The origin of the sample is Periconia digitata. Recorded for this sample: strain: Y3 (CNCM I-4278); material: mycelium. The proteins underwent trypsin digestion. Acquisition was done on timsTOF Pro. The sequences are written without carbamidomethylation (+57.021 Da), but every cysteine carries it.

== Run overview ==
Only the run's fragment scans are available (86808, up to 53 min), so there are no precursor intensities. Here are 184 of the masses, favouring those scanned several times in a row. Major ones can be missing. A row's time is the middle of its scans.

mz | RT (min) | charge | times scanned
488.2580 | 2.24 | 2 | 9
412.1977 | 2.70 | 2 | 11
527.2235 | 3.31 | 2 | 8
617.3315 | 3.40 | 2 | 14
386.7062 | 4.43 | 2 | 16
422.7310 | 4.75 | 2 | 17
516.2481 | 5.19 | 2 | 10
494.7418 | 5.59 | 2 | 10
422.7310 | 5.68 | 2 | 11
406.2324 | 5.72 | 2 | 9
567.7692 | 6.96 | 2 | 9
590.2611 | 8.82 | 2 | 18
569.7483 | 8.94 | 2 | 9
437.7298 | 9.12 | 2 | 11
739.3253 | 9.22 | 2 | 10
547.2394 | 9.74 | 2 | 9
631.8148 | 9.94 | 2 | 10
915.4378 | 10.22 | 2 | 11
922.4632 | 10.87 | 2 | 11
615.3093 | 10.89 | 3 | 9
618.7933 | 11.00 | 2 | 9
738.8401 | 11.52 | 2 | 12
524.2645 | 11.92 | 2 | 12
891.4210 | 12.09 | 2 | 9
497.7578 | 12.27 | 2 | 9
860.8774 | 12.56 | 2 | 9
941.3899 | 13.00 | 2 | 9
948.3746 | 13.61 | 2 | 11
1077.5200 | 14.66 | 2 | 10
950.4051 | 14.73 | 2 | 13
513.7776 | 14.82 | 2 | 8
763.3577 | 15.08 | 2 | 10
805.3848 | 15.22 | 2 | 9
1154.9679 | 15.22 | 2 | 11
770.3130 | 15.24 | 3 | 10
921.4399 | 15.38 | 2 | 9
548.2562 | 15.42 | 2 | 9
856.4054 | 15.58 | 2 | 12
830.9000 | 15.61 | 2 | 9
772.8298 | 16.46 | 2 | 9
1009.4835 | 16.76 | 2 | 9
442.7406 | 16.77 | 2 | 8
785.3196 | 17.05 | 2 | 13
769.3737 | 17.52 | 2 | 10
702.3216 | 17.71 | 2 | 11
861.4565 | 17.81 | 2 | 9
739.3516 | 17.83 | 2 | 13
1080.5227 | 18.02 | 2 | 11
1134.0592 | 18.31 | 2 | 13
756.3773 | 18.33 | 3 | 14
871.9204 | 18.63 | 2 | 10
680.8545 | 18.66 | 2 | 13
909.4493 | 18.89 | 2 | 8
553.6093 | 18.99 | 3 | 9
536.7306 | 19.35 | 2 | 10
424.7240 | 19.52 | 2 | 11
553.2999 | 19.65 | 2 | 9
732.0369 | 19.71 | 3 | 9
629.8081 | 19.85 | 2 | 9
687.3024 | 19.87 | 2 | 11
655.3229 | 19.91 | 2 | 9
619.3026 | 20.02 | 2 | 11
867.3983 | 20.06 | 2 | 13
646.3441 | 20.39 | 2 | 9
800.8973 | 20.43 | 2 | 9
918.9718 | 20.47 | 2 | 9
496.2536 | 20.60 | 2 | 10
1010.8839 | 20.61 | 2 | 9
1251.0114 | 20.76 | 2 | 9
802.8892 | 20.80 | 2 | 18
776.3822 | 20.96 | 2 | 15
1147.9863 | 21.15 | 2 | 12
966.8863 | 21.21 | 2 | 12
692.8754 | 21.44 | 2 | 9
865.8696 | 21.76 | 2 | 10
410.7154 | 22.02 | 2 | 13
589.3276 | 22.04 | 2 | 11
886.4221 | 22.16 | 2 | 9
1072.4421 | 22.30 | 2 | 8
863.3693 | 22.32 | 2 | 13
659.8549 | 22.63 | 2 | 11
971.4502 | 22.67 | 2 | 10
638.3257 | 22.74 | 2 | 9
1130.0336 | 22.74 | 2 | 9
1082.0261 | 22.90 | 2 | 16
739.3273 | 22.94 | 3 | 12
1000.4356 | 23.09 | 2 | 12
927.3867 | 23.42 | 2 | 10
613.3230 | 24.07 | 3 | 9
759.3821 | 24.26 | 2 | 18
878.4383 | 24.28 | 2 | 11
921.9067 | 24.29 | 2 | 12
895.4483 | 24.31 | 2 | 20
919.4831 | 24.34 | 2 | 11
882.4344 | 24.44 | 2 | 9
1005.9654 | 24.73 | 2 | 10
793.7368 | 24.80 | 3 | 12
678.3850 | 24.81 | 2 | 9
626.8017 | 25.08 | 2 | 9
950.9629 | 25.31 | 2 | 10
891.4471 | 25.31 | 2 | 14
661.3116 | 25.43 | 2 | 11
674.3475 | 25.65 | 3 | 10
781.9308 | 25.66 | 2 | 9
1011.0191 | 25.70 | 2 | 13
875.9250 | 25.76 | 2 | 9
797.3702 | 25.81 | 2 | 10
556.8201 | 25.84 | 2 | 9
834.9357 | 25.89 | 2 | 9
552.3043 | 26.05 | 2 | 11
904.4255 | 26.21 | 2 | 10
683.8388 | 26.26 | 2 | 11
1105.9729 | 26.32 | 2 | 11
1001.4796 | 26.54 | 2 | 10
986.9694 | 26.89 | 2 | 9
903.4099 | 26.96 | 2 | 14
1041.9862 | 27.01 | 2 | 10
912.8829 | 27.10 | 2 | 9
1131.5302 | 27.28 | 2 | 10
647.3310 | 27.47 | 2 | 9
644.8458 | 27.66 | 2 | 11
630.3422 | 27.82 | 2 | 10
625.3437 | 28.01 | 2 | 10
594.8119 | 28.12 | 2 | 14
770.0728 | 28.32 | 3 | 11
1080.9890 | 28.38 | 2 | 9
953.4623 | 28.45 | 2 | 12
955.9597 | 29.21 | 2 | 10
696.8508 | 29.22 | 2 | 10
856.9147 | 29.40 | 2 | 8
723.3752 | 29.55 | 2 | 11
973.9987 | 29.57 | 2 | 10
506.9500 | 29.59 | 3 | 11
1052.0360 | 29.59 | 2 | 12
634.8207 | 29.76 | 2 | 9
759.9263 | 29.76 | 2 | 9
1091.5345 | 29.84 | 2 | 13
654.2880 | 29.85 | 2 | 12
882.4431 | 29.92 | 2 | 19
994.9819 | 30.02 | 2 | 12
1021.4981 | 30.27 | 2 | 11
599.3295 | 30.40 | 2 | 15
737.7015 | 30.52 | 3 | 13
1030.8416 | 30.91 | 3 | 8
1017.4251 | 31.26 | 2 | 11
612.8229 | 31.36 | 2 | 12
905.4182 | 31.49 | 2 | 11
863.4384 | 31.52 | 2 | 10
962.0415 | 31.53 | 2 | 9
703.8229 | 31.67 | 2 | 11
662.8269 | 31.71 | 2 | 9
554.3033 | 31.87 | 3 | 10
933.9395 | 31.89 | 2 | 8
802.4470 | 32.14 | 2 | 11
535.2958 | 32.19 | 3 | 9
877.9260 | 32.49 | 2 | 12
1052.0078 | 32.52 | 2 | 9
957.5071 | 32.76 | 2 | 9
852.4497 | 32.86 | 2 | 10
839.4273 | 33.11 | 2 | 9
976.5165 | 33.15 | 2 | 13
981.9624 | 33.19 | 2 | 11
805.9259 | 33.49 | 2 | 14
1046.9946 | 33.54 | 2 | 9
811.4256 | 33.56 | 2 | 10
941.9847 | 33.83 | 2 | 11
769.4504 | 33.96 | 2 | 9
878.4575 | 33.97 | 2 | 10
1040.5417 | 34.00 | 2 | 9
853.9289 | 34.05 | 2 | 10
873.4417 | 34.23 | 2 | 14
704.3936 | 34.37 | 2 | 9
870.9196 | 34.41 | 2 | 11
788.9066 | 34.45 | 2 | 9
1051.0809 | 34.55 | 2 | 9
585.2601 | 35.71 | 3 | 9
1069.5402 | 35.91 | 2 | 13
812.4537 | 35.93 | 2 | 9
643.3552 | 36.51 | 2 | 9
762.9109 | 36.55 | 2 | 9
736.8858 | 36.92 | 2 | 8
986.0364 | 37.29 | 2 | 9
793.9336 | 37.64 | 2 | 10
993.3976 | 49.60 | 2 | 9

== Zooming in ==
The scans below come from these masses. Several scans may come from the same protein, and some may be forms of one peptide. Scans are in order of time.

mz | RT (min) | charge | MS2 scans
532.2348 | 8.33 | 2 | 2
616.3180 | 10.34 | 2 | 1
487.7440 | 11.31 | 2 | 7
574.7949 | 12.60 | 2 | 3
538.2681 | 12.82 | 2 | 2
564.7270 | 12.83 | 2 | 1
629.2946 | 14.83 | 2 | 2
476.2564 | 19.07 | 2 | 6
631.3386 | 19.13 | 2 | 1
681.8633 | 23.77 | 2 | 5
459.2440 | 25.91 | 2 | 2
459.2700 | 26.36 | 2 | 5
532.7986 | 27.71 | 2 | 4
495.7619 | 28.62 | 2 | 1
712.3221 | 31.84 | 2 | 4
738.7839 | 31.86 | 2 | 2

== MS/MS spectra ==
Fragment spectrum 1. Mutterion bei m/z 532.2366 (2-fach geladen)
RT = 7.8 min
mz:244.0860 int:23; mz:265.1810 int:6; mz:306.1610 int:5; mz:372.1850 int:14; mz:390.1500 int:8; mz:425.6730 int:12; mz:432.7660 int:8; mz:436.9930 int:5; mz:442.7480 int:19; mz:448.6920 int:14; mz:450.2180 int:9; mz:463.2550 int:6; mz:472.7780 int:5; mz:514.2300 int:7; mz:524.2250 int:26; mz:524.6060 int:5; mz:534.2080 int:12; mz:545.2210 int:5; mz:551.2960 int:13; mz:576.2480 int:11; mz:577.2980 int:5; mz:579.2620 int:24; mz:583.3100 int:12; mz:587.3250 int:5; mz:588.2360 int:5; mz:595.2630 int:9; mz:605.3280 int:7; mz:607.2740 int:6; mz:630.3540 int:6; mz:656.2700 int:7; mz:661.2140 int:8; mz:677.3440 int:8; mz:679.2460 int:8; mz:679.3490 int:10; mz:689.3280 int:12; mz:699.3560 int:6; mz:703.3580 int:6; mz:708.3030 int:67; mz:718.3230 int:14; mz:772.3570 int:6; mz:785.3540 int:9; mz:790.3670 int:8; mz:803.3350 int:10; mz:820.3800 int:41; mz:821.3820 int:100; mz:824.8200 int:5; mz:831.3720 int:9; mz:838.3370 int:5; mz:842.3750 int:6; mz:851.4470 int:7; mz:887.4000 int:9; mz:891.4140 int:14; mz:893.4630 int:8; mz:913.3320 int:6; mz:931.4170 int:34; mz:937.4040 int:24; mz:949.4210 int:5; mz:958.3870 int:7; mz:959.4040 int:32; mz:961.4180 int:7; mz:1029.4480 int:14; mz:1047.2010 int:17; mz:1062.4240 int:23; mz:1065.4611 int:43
Fragment assignments: -
Interpretation: not identified

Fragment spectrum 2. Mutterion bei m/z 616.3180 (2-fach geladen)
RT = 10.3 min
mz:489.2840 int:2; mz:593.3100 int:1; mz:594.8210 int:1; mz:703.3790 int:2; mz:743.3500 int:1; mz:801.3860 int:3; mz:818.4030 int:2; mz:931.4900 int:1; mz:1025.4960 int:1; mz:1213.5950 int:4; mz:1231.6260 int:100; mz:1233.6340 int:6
Fragment assignments: y4 489.2840, y6 +VD 703.3790, y7 +D 818.4030, y8 +I 931.4900, b7 743.3500, prec 1231.6260
Interpretation: TAQIDVDTGRR (90%)

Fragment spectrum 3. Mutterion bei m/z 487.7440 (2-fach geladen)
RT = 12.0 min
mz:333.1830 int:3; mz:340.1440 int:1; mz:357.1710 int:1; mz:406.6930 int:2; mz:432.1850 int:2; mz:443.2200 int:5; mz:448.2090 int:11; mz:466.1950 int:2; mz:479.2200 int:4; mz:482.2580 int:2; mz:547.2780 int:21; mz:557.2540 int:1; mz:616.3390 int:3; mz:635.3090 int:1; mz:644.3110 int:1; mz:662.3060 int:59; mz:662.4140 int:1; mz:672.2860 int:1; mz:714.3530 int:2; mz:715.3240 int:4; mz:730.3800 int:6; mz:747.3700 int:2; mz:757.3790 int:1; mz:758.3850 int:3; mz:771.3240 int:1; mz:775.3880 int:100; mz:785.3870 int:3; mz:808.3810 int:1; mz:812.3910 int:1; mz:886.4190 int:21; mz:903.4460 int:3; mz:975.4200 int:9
Fragment assignments: y3 +TGR 333.1830, y4 +D 448.2090, y5 +V 547.2780, y6 +D 662.3060, y7 +I 775.3880, y8 +Q 903.4460, y7-18 757.3790, y8-17 886.4190, y8-18(2+) 443.2200, QID internal 357.1710
Interpretation: AQIDVDTGR (99%)

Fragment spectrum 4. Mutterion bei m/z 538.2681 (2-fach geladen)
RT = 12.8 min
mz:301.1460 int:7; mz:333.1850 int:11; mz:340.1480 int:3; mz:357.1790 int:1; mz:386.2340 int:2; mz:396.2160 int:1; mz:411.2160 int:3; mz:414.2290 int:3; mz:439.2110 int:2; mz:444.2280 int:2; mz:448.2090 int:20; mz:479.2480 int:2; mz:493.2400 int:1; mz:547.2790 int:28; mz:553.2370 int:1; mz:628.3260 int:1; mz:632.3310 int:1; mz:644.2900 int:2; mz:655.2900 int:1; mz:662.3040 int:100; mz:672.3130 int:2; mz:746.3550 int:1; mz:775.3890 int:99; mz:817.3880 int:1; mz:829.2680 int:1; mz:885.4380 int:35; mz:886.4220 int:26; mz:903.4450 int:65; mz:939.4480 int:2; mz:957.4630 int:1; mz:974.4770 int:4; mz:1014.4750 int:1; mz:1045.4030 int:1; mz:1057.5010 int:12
Against scan 3, the neutral mass is about 101.05 Da heavier. The peaks in common include scan 3's y3, y4, y5, y6, y7 and y8.
Fragment assignments: y3 +TGR 333.1850, y4 +D 448.2090, y5 +V 547.2790, y6 +D 662.3040, y7 +I 775.3890, y8 +Q 903.4450, y9 +A 974.4770, b3 +TAQ 301.1460, b4 +I 414.2290, b6 +DV 628.3260, y6-18 644.2900, y8-18 885.4380, y8-17 886.4220, y9-17 957.4630, b4-18 396.2160, a4 386.2340
Interpretation: TAQIDVDTGR (99%)

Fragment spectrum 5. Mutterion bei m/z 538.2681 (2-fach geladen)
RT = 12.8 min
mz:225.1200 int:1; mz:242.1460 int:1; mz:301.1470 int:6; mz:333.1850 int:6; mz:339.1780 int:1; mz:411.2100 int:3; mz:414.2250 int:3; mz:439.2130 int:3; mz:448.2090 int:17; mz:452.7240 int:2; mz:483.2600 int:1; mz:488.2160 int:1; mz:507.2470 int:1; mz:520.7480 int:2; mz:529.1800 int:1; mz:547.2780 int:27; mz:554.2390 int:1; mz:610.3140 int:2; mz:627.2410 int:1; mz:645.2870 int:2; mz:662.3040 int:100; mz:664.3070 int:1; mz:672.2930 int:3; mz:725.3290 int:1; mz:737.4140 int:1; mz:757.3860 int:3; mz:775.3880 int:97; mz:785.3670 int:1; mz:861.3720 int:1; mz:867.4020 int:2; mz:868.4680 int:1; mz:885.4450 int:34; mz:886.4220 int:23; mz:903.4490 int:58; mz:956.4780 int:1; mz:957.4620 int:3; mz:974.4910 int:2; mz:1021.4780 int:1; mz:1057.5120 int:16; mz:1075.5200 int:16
The same precursor as scan 4 and at about the same time. Recurring here: that scan's b4, y3, y4, y5, y6, y7, y8 and y9.
Fragment assignments: y3 +TGR 333.1850, y4 +D 448.2090, y5 +V 547.2780, y6 +D 662.3040, y7 +I 775.3880, y8 +Q 903.4490, y9 +A 974.4910, b3 +TAQ 301.1470, b4 +I 414.2250, y7-18 757.3860, y8-18 885.4450, y8-17 886.4220, y9-18 956.4780, y9-17 957.4620, b6-18 610.3140, QI internal 242.1460
Interpretation: TAQIDVDTGR (99%)

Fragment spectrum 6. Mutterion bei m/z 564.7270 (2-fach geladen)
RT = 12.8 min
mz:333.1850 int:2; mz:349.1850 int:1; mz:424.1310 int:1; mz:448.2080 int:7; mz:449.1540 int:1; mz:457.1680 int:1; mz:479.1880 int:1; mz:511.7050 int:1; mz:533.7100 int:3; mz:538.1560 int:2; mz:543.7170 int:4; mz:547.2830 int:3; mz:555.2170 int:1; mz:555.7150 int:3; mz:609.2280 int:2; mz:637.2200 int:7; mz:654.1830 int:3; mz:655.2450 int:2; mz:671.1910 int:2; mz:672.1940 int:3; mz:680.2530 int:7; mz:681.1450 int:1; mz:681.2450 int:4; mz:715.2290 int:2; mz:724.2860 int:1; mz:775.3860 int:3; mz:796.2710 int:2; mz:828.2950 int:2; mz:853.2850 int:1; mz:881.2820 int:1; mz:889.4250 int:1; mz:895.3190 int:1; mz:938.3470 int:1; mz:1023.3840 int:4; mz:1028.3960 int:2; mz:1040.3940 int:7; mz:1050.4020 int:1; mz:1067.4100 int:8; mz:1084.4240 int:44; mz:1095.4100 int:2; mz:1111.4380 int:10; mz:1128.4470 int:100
Fragment assignments: y3 +TGR 333.1850, y4 +D 448.2080, y5 +V 547.2830, y6 +D[+52.9115] 715.2290, y7 +I 828.2950, b6 681.2450, b7 +D 796.2710, y8-18 938.3470, prec-18(2+) 555.7150, prec 1128.4470
Interpretation: TAQIDVDTGR with an iron(III) ion in place of three protons (+52.911 Da) (unlocalised) (40%) or anything else (60%)

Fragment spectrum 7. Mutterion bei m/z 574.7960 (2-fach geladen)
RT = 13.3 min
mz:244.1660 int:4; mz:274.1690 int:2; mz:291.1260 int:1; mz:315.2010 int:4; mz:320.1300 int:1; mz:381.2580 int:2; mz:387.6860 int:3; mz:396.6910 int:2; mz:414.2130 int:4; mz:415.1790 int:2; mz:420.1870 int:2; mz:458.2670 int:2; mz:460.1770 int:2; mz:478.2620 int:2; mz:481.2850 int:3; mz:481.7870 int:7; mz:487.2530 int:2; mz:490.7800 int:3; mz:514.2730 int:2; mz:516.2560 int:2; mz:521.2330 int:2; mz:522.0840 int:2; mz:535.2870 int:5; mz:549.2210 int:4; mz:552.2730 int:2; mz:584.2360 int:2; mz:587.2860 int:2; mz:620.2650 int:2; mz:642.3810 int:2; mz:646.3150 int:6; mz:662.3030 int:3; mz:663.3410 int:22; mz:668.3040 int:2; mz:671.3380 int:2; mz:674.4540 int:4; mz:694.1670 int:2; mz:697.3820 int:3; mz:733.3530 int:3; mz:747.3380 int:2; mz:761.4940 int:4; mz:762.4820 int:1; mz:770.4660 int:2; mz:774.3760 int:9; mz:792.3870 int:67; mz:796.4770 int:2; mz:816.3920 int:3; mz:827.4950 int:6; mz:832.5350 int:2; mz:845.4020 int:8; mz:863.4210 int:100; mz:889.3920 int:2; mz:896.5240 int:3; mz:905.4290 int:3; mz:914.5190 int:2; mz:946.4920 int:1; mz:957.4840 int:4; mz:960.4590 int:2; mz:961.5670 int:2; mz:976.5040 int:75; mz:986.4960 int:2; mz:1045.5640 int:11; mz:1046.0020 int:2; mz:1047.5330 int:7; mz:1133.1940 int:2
Fragment assignments: y2 +PK 244.1660, y3 +A 315.2010, y4 +Y 478.2620, y5 +G 535.2870, y6 +Q 663.3410, y7 +E 792.3870, y7(2+) 396.6910, y8 +A 863.4210, y9 +L 976.5040, y10 +A 1047.5330, b7 671.3380, b9 +YA 905.4290, y6-17 646.3150, y7-18 774.3760, y7-18(2+) 387.6860, y8-18 845.4020, b8-18 816.3920, QGYA internal 420.1870
Interpretation: TALAEQGYAPK (99%)

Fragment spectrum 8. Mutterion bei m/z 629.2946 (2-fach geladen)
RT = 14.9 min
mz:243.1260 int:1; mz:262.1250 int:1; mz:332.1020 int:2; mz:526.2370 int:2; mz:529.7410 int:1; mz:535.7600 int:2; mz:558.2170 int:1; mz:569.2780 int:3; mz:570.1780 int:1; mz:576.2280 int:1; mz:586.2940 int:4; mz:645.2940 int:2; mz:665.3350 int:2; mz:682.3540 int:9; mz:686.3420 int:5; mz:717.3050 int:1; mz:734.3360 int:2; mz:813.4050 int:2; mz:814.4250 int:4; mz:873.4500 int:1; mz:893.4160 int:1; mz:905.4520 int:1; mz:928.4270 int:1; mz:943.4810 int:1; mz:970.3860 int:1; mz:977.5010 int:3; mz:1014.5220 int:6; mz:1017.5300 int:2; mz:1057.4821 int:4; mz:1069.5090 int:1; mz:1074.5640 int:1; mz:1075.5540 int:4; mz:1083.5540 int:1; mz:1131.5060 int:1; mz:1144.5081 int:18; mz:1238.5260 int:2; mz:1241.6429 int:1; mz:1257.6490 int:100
Fragment assignments: -
Interpretation: unassigned

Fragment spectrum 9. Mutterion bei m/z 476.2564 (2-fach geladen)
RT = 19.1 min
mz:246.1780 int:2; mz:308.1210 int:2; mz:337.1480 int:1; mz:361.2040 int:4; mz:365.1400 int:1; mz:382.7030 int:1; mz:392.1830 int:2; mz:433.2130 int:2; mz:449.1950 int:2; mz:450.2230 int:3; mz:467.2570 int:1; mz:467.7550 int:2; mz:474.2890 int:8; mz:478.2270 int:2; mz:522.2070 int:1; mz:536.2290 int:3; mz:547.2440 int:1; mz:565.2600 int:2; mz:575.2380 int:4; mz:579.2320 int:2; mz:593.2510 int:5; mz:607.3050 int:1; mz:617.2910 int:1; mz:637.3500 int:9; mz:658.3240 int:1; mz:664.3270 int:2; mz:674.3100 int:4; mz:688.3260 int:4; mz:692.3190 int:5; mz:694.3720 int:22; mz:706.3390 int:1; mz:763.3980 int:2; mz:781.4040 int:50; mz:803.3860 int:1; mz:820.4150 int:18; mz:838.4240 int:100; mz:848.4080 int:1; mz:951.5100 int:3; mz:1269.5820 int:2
Fragment assignments: y2 +VK 246.1780, y3 +D 361.2040, y4 +I 474.2890, y5 +Y 637.3500, y6 +G 694.3720, y7 +S 781.4040, y8 +G 838.4240, b5 478.2270, b7 +ID 706.3390, y7-18 763.3980, y8-18 820.4150, b7-18 688.3260, prec-18(2+) 467.2570, prec 951.5100, SGY internal 308.1210, GSGY internal 365.1400
Interpretation: LGSGYIDVK (99%)

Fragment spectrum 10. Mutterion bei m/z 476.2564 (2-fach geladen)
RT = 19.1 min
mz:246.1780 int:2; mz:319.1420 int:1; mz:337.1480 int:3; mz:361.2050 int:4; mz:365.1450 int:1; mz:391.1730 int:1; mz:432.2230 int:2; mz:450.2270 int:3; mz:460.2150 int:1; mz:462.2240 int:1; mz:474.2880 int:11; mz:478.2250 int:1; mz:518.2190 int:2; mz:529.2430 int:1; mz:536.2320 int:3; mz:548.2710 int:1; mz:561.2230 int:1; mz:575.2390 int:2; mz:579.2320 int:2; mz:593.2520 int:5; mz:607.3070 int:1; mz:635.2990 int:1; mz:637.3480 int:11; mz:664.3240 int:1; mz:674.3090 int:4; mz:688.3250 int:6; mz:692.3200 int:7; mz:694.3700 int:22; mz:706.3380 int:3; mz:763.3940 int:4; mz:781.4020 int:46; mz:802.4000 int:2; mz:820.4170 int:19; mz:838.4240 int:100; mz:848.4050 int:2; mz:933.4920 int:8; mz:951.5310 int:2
Same precursor as scan 9 and at about the same time. The peaks in common include scan 9's b7, y2, y3, y4, y5, y6, y7 and y8.
Fragment assignments: y2 +VK 246.1780, y3 +D 361.2050, y4 +I 474.2880, y5 +Y 637.3480, y6 +G 694.3700, y7 +S 781.4020, y8 +G 838.4240, b5 478.2250, b7 +ID 706.3380, y7-18 763.3940, y8-18 820.4170, b5-18 460.2150, b7-18 688.3250, a5 450.2270, GSGY internal 365.1450
Interpretation: LGSGYIDVK (99%)

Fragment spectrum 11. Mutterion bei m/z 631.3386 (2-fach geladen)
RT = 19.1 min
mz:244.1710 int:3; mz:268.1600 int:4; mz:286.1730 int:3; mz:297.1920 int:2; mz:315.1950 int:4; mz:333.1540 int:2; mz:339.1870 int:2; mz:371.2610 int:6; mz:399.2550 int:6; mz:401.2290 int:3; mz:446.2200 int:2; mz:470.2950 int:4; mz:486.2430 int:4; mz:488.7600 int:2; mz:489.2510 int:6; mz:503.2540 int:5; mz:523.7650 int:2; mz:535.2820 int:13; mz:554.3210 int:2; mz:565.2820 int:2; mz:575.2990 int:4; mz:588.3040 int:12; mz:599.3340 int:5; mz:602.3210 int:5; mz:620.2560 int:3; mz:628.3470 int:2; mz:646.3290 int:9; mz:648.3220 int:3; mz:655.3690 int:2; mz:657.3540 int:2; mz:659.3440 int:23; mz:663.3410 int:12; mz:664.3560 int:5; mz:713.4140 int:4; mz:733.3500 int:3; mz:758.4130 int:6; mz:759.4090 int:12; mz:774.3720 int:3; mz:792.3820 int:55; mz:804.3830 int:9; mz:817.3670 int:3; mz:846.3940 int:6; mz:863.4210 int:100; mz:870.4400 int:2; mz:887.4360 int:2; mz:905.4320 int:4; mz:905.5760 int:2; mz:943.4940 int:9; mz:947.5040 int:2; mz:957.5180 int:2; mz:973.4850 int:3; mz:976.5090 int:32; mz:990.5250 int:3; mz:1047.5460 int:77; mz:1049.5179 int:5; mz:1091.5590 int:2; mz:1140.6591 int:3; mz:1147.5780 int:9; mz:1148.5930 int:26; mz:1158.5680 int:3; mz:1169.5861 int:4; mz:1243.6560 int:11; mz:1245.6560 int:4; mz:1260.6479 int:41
Relative to scan 7, the neutral mass is about 113.09 Da heavier. The peaks in common include that scan's y3, y5, y6, y7, y8, y9 and y10.
Fragment assignments: y3 +APK 315.1950, y5 +GY 535.2820, y6 +Q 663.3410, y7 +E 792.3820, y8 +A 863.4210, y9 +L 976.5090, y9(2+) 488.7600, y10 +A 1047.5460, y11 +T 1148.5930, b3 +LTA 286.1730, b4 +L 399.2550, b5 +A 470.2950, b6 +E 599.3340, y3-18 297.1920, y6-17 646.3290, y7-18 774.3720, y8-17 846.3940, b3-18 268.1600, a4 371.2610
Interpretation: LTALAEQGYAPK (99%)

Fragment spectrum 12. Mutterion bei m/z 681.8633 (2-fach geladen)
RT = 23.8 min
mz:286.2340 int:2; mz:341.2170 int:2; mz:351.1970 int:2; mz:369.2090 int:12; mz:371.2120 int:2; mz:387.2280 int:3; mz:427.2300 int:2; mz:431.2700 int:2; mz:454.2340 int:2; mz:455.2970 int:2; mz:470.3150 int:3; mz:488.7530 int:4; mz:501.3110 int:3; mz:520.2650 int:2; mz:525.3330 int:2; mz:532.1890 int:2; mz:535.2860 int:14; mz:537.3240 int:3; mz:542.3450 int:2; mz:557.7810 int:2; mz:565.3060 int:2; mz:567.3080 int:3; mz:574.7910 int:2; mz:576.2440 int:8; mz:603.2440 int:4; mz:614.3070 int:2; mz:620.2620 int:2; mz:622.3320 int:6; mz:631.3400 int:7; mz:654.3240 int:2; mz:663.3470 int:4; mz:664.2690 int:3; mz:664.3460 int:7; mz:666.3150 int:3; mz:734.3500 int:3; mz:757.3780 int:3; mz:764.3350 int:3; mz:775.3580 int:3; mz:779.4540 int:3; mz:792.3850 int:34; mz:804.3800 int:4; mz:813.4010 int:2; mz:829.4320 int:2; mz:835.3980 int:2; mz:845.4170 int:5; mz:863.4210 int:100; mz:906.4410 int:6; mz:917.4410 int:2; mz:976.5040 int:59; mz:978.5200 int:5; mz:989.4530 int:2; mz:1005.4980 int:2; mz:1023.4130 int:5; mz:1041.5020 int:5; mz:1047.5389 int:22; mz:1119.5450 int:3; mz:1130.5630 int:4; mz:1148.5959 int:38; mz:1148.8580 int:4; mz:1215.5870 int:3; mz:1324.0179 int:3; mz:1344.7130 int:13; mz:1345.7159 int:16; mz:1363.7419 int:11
Compared with scan 11, this peptide measures about 101.05 Da heavier. Recurring here: that scan's y5, y6, y7, y8, y9, y9(2+), y10 and y11. Shifted by that mass: scan 11's b3 to 387.2280 (b4 here).
Fragment assignments: y5 535.2860, y6 +Q 663.3470, y7 +E 792.3850, y8 +A 863.4210, y9 +L 976.5040, y9(2+) 488.7530, y10 +A 1047.5389, y11 +T 1148.5959, y11(2+) 574.7910, y12(2+) +L 631.3400, b4 387.2280, y7-17 775.3580, y8-18 845.4170, y11-18 1130.5630, y12-18(2+) 622.3320, b4-18 369.2090
Interpretation: TLTALAEQGYAPK (99%)

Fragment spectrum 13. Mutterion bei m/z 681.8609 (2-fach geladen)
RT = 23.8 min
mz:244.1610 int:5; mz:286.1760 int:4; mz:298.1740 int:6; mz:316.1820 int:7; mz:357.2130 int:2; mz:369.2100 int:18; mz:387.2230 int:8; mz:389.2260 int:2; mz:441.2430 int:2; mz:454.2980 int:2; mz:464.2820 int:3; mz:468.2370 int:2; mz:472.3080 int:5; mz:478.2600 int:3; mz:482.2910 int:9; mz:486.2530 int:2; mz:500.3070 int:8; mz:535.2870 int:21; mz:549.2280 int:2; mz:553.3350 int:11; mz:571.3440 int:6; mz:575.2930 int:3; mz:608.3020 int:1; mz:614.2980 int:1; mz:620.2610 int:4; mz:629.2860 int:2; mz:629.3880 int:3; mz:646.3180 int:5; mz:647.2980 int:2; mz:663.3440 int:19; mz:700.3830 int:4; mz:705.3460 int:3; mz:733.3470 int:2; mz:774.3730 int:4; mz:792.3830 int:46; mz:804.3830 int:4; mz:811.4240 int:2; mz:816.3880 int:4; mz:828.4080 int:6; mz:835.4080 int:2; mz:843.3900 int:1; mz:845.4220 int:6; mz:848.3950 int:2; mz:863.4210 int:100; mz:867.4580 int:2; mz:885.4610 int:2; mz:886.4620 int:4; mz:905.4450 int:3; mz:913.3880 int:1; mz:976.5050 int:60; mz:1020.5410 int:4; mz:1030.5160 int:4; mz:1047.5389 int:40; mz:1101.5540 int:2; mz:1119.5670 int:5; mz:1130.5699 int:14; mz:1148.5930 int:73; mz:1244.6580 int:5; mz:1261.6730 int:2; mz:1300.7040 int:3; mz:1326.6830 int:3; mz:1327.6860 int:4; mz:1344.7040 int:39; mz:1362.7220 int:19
Same precursor as scan 12 and at about the same time. The peaks in common include that scan's b4, y5, y6, y7, y8, y9, y10 and y11.
Fragment assignments: y2 +PK 244.1610, y4 +YA 478.2600, y5 +G 535.2870, y6 +Q 663.3440, y7 +E 792.3830, y8 +A 863.4210, y9 +L 976.5050, y10 +A 1047.5389, y11 +T 1148.5930, y12 +L 1261.6730, b3 +TLT 316.1820, b4 +A 387.2230, b5 +L 500.3070, b6 +A 571.3440, b7 +E 700.3830, b9 +QG 885.4610, b11 +YA 1119.5670, y6-17 646.3180, y7-18 774.3730, y8-18 845.4220, y11-18 1130.5699, y12-17 1244.6580, b3-18 298.1740, b4-18 369.2100, b5-18 482.2910, b6-18 553.3350, b8-17 811.4240, b9-18 867.4580, b10-18 1030.5160, b11-18 1101.5540, a5 472.3080, prec 1362.7220, LTA internal 286.1760, TALA internal 357.2130
Interpretation: TLTALAEQGYAPK (99%)

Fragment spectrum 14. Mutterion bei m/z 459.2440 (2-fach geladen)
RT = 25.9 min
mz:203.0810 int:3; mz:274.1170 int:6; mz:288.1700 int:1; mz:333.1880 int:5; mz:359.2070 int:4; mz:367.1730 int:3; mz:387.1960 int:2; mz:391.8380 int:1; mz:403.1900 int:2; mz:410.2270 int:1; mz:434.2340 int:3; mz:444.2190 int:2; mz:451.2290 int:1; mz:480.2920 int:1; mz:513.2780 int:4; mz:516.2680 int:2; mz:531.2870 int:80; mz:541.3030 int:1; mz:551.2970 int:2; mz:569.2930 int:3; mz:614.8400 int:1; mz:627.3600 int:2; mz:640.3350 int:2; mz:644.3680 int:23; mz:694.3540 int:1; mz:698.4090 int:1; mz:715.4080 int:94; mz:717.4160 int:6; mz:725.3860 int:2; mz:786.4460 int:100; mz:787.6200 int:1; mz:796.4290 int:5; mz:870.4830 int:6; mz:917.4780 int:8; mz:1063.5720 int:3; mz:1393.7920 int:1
Fragment assignments: y2 +WK 333.1880, y3 +T 434.2340, y4 +P 531.2870, y5 +L 644.3680, y6 +A 715.4080, y7 +A 786.4460, b2 +MA 203.0810, b3 +A 274.1170, b4 +L 387.1960, y4-18 513.2780, a4 359.2070, prec 917.4780
Interpretation: MAALPTWK (99%)

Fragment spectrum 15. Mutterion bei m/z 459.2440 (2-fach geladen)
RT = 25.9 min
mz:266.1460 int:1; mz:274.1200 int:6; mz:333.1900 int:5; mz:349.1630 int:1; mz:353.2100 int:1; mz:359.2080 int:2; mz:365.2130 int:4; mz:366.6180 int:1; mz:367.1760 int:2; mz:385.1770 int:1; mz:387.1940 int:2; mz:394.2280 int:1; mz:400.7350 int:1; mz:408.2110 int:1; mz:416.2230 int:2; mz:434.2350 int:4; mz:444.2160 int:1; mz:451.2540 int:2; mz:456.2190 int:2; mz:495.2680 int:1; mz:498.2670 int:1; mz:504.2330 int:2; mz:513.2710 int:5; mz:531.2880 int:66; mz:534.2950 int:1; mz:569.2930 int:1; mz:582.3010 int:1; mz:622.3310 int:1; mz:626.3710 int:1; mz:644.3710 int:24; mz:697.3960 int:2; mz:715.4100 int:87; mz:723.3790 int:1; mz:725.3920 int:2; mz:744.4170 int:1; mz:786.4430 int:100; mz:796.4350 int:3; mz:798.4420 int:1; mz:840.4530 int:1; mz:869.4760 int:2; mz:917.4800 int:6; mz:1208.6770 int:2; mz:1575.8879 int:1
The same precursor as scan 14 and at about the same time. Shared peaks include that scan's b3, y2, y3, y4, y5, y6 and y7.
Fragment assignments: y2 +WK 333.1900, y3 +T 434.2350, y4 +P 531.2880, y4(2+) 266.1460, y5 +L 644.3710, y6 +A 715.4100, y7 +A 786.4430, b3 +MAA 274.1200, y3-18 416.2230, y4-18 513.2710, y6-18 697.3960, prec 917.4800, LPTW internal 498.2670
Interpretation: MAALPTWK (99%)

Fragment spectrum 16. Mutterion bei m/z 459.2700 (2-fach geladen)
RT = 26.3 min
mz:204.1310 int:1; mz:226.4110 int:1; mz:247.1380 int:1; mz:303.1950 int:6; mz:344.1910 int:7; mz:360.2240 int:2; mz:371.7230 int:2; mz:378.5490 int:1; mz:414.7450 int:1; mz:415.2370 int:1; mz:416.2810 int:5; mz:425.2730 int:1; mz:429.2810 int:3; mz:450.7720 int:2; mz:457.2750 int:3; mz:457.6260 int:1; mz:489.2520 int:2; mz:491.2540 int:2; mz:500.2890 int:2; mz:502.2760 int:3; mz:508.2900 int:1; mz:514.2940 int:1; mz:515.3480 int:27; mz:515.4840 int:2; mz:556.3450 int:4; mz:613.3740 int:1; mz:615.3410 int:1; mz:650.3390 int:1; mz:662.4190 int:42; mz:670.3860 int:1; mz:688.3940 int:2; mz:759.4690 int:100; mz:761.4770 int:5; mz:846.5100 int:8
Fragment assignments: y2 +GK 204.1310, y3 +V 303.1950, y4 +I 416.2810, y5 +V 515.3480, y6 +F 662.4190, y7 +P 759.4690, y8 +S 846.5100, b6 615.3410, y7-17(2+) 371.7230, y8-18(2+) 414.7450, y8-17(2+) 415.2370, PFV internal 344.1910, FVI internal 360.2240, PFVI internal 457.2750, PFVIV internal 556.3450
Interpretation: ASPFVIVGK (99%)

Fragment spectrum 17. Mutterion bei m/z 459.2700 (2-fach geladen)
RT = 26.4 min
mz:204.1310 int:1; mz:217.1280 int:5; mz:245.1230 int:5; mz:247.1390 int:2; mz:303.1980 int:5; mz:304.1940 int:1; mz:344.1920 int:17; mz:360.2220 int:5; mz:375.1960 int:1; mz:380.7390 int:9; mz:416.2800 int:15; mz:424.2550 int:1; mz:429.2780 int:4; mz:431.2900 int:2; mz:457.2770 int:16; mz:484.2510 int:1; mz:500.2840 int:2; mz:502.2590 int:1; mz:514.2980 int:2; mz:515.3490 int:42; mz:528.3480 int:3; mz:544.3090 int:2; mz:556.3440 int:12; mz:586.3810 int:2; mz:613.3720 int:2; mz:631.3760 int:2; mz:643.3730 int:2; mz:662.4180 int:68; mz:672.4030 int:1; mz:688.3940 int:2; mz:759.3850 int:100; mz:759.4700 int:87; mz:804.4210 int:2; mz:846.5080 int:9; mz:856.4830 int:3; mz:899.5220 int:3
The same precursor as scan 16 and at about the same time. Recurring here: that scan's y2, y3, y4, y5, y6, y7 and y8.
Fragment assignments: y2 +GK 204.1310, y3 +V 303.1980, y4 +I 416.2800, y5 +V 515.3490, y6 +F 662.4180, y7 +P 759.4700, y8 +S 846.5080, b5 502.2590, b5-18 484.2510, PF internal 245.1230, FV internal 247.1390, PFV internal 344.1920, FVI internal 360.2220, PFVI internal 457.2770, PFVIV internal 556.3440
Interpretation: ASPFVIVGK (99%)

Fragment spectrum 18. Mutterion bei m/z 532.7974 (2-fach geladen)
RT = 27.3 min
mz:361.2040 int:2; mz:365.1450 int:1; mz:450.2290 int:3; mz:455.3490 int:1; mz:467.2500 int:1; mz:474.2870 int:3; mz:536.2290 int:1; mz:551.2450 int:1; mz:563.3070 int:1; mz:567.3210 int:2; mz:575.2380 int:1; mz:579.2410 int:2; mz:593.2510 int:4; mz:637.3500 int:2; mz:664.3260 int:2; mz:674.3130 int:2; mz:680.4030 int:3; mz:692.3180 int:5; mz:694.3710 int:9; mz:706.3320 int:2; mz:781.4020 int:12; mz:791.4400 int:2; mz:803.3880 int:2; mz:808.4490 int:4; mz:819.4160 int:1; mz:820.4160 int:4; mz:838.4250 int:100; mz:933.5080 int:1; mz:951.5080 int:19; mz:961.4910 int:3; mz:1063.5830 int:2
Against scan 9, the neutral mass is about 113.08 Da heavier. Recurring here: that scan's y3, y4, y5, y6, y7 and y8. Shifted by that mass: scan 9's b7 to 819.4160 (b8 here).
Fragment assignments: y3 +DVK 361.2040, y4 +I 474.2870, y5 +Y 637.3500, y6 +G 694.3710, y7 +S 781.4020, y8 +G 838.4250, y9 +L 951.5080, b8 819.4160, y8-18 820.4160, y9-18(2+) 467.2500, GSGY internal 365.1450
Interpretation: LLGSGYIDVK (99%)

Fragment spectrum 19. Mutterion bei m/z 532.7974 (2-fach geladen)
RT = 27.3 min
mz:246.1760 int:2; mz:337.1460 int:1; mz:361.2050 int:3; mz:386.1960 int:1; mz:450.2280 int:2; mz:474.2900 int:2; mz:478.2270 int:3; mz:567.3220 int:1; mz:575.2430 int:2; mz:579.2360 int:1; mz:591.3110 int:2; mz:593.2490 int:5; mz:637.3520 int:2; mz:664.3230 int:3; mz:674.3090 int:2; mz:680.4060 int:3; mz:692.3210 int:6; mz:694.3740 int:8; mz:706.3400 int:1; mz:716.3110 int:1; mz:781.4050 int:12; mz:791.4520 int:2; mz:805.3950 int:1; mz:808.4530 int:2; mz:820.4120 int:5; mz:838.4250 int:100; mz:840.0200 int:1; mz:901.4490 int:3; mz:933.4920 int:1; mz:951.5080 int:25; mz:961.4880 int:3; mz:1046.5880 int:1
The same precursor as scan 18 and at about the same time. Recurring here: that scan's y3, y4, y5, y6, y7, y8 and y9.
Fragment assignments: y3 +DVK 361.2050, y4 +I 474.2900, y5 +Y 637.3520, y6 +G 694.3740, y7 +S 781.4050, y8 +G 838.4250, y9 +L 951.5080, b6 591.3110, y8-18 820.4120, y9-18 933.4920
Interpretation: LLGSGYIDVK (99%)

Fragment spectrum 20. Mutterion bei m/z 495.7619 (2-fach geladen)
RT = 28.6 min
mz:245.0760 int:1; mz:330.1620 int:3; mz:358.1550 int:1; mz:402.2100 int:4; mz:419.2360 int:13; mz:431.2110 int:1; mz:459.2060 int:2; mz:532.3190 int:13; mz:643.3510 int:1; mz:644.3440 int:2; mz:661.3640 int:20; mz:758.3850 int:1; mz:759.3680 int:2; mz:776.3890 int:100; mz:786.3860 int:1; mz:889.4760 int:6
Fragment assignments: y3 +PFR 419.2360, y4 +I 532.3190, y5 +E 661.3640, y6 +D 776.3890, y7 +L 889.4760, b3 +TLD 330.1620, b4 +E 459.2060, y3-17 402.2100, y5-18 643.3510, y5-17 644.3440, y6-18 758.3850, y6-17 759.3680, a4 431.2110, DE internal 245.0760
Interpretation: TLDEIPFR (99%)

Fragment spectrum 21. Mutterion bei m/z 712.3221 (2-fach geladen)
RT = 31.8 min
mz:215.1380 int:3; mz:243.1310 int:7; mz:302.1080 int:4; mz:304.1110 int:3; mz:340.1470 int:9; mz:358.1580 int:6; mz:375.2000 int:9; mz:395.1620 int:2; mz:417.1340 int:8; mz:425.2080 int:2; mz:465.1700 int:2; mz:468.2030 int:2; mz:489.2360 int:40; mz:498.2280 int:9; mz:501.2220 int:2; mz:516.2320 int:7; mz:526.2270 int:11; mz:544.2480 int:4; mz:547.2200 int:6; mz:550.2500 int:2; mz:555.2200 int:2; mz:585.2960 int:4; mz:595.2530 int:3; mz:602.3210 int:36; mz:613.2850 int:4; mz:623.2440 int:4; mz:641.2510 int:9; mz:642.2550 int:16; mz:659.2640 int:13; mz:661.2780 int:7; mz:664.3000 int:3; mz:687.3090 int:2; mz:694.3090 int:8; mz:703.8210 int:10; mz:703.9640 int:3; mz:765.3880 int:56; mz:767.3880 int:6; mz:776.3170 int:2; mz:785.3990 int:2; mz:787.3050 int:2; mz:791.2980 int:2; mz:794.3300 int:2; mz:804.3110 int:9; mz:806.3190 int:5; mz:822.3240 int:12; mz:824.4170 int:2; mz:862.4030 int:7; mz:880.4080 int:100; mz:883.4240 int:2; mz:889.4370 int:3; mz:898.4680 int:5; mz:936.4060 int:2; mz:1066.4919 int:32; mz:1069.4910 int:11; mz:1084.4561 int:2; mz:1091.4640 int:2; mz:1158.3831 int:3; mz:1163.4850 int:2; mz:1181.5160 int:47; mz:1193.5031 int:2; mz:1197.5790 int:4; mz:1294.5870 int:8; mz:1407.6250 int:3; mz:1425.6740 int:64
Fragment assignments: y3 +AER 375.2000, y4 +N 489.2360, y5 +I 602.3210, y6 +Y 765.3880, y7 +D 880.4080, y8 +W 1066.4919, y9 +D 1181.5160, y10 +L 1294.5870, b2 +EL 243.1310, b3 +D 358.1580, b4 +W 544.2480, b5 +D 659.2640, b6 +Y 822.3240, y5-17 585.2960, y7-18 862.4030, y9-18 1163.4850, b3-18 340.1470, b4-18 526.2270, b5-18 641.2510, b6-18 804.3110, a2 215.1380, a6 794.3300, prec-17(2+) 703.8210, DWD internal 417.1340, WDY internal 465.1700
Interpretation: ELDWDYINAER (99%)

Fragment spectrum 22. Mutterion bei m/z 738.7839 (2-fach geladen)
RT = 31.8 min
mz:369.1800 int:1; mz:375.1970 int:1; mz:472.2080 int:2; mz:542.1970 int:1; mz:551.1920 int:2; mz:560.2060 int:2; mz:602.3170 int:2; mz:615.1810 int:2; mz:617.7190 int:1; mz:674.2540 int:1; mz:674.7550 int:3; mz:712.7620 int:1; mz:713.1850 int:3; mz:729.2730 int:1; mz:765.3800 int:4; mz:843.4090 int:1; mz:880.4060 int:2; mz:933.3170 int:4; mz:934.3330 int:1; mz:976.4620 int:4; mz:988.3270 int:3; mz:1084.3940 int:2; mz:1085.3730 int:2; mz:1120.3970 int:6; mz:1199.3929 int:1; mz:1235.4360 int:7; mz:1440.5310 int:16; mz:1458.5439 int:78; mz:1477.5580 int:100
Fragment assignments: y3 +AER 375.1970, y5 +IN 602.3170, y6 +Y 765.3800, y7 +D[+52.9115] 933.3170, y8(2+) +W 560.2060, y9(2+) +D 617.7190, y10(2+) +L 674.2540, b7 988.3270, y4-17 472.2080, y8-18(2+) 551.1920
Interpretation: ELDWDYINAER with an iron(III) ion in place of three protons (+52.911 Da) (unlocalised) (40%) or anything else (60%)

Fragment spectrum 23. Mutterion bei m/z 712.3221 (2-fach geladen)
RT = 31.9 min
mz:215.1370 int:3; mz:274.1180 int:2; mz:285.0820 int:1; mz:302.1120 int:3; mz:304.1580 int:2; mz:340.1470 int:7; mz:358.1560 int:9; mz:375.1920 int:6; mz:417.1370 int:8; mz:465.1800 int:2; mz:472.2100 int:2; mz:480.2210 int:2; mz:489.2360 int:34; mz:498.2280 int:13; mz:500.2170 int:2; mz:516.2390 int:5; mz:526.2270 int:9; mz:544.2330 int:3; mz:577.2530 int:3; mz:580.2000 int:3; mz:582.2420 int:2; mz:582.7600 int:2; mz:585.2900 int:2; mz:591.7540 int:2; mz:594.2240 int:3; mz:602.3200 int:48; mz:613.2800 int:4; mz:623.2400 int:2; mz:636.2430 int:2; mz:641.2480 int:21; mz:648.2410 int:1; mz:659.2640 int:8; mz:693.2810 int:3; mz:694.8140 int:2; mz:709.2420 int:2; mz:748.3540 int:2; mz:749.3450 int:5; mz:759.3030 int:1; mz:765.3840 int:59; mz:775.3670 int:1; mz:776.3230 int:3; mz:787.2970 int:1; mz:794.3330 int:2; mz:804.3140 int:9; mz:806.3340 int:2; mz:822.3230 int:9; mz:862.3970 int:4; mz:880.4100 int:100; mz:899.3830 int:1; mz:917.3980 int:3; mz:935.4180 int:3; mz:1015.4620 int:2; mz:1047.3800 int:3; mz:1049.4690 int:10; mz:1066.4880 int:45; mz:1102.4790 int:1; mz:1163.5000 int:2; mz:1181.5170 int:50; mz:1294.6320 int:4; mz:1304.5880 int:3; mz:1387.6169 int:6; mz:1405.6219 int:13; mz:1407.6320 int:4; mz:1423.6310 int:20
Same precursor as scan 21 and at about the same time. The peaks in common include scan 21's b6, y3, y4, y5, y6, y7, y8 and y9.
Fragment assignments: y2 +ER 304.1580, y3 +A 375.1920, y4 +N 489.2360, y5 +I 602.3200, y6 +Y 765.3840, y7 +D 880.4100, y8 +W 1066.4880, y9 +D 1181.5170, y10 +L 1294.6320, b3 +ELD 358.1560, b4 +W 544.2330, b5 +D 659.2640, b6 +Y 822.3230, b7 +I 935.4180, b8 +N 1049.4690, y4-17 472.2100, y5-17 585.2900, y6-17 748.3540, y7-18 862.3970, y9-18 1163.5000, y9-17(2+) 582.7600, b3-18 340.1470, b4-18 526.2270, b5-18 641.2480, b6-18 804.3140, b7-18 917.3980, b9-18 1102.4790, a2 215.1370, a4 516.2390, a6 794.3330, prec 1423.6310, DW-28 internal 274.1180, DW internal 302.1120, DWD internal 417.1370, DWDY internal 580.2000
Interpretation: ELDWDYINAER (99%)

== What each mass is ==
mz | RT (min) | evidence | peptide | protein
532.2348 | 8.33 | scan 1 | unassigned | -
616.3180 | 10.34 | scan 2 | TAQIDVDTGRR | Amino acid permease/ SLC12A domain-containing protein (A0A9W4XSH6)
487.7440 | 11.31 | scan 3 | AQIDVDTGR | Amino acid permease/ SLC12A domain-containing protein (A0A9W4XSH6)
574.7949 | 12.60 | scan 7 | TALAEQGYAPK | Amino acid permease/ SLC12A domain-containing protein (A0A9W4XSH6)
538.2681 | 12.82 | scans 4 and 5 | TAQIDVDTGR | Amino acid permease/ SLC12A domain-containing protein (A0A9W4XSH6)
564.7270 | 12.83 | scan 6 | TAQIDVDTGR with an iron(III) ion in place of three protons (+52.911 Da) (unlocalised) (only a guess) | Amino acid permease/ SLC12A domain-containing protein (A0A9W4XSH6), if the peptide is right
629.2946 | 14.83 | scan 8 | unassigned | -
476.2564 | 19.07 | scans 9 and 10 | LGSGYIDVK | Amino acid permease/ SLC12A domain-containing protein (A0A9W4XSH6)
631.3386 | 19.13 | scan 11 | LTALAEQGYAPK | Amino acid permease/ SLC12A domain-containing protein (A0A9W4XSH6)
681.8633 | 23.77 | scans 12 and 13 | TLTALAEQGYAPK | Amino acid permease/ SLC12A domain-containing protein (A0A9W4XSH6)
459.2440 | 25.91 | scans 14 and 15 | MAALPTWK | Amino acid permease/ SLC12A domain-containing protein (A0A9W4XSH6)
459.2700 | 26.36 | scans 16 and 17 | ASPFVIVGK | Amino acid permease/ SLC12A domain-containing protein (A0A9W4XSH6)
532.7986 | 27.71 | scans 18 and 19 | LLGSGYIDVK | Amino acid permease/ SLC12A domain-containing protein (A0A9W4XSH6)
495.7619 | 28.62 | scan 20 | TLDEIPFR | Amino acid permease/ SLC12A domain-containing protein (A0A9W4XSH6)
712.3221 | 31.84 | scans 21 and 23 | ELDWDYINAER | Amino acid permease/ SLC12A domain-containing protein (A0A9W4XSH6)
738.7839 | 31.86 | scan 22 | ELDWDYINAER + an iron(III) ion in place of three protons (+52.911 Da) (site open) (only a guess) | Amino acid permease/ SLC12A domain-containing protein (A0A9W4XSH6), if the peptide is right

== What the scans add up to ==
- Scans 2, 3, 4, 5, 7, 9, 10, 11, 12, 13, 14, 15, 16, 17, 18, 19, 20, 21 and 23: 12 peptides of Amino acid permease/ SLC12A domain-containing protein (PDIGIT_LOCUS15159, A0A9W4XSH6). These scans cover residues 320-338, 371-383, 455-462, 530-551 and 554-561 of its 568 residues. Scans 6 and 22 may belong here too.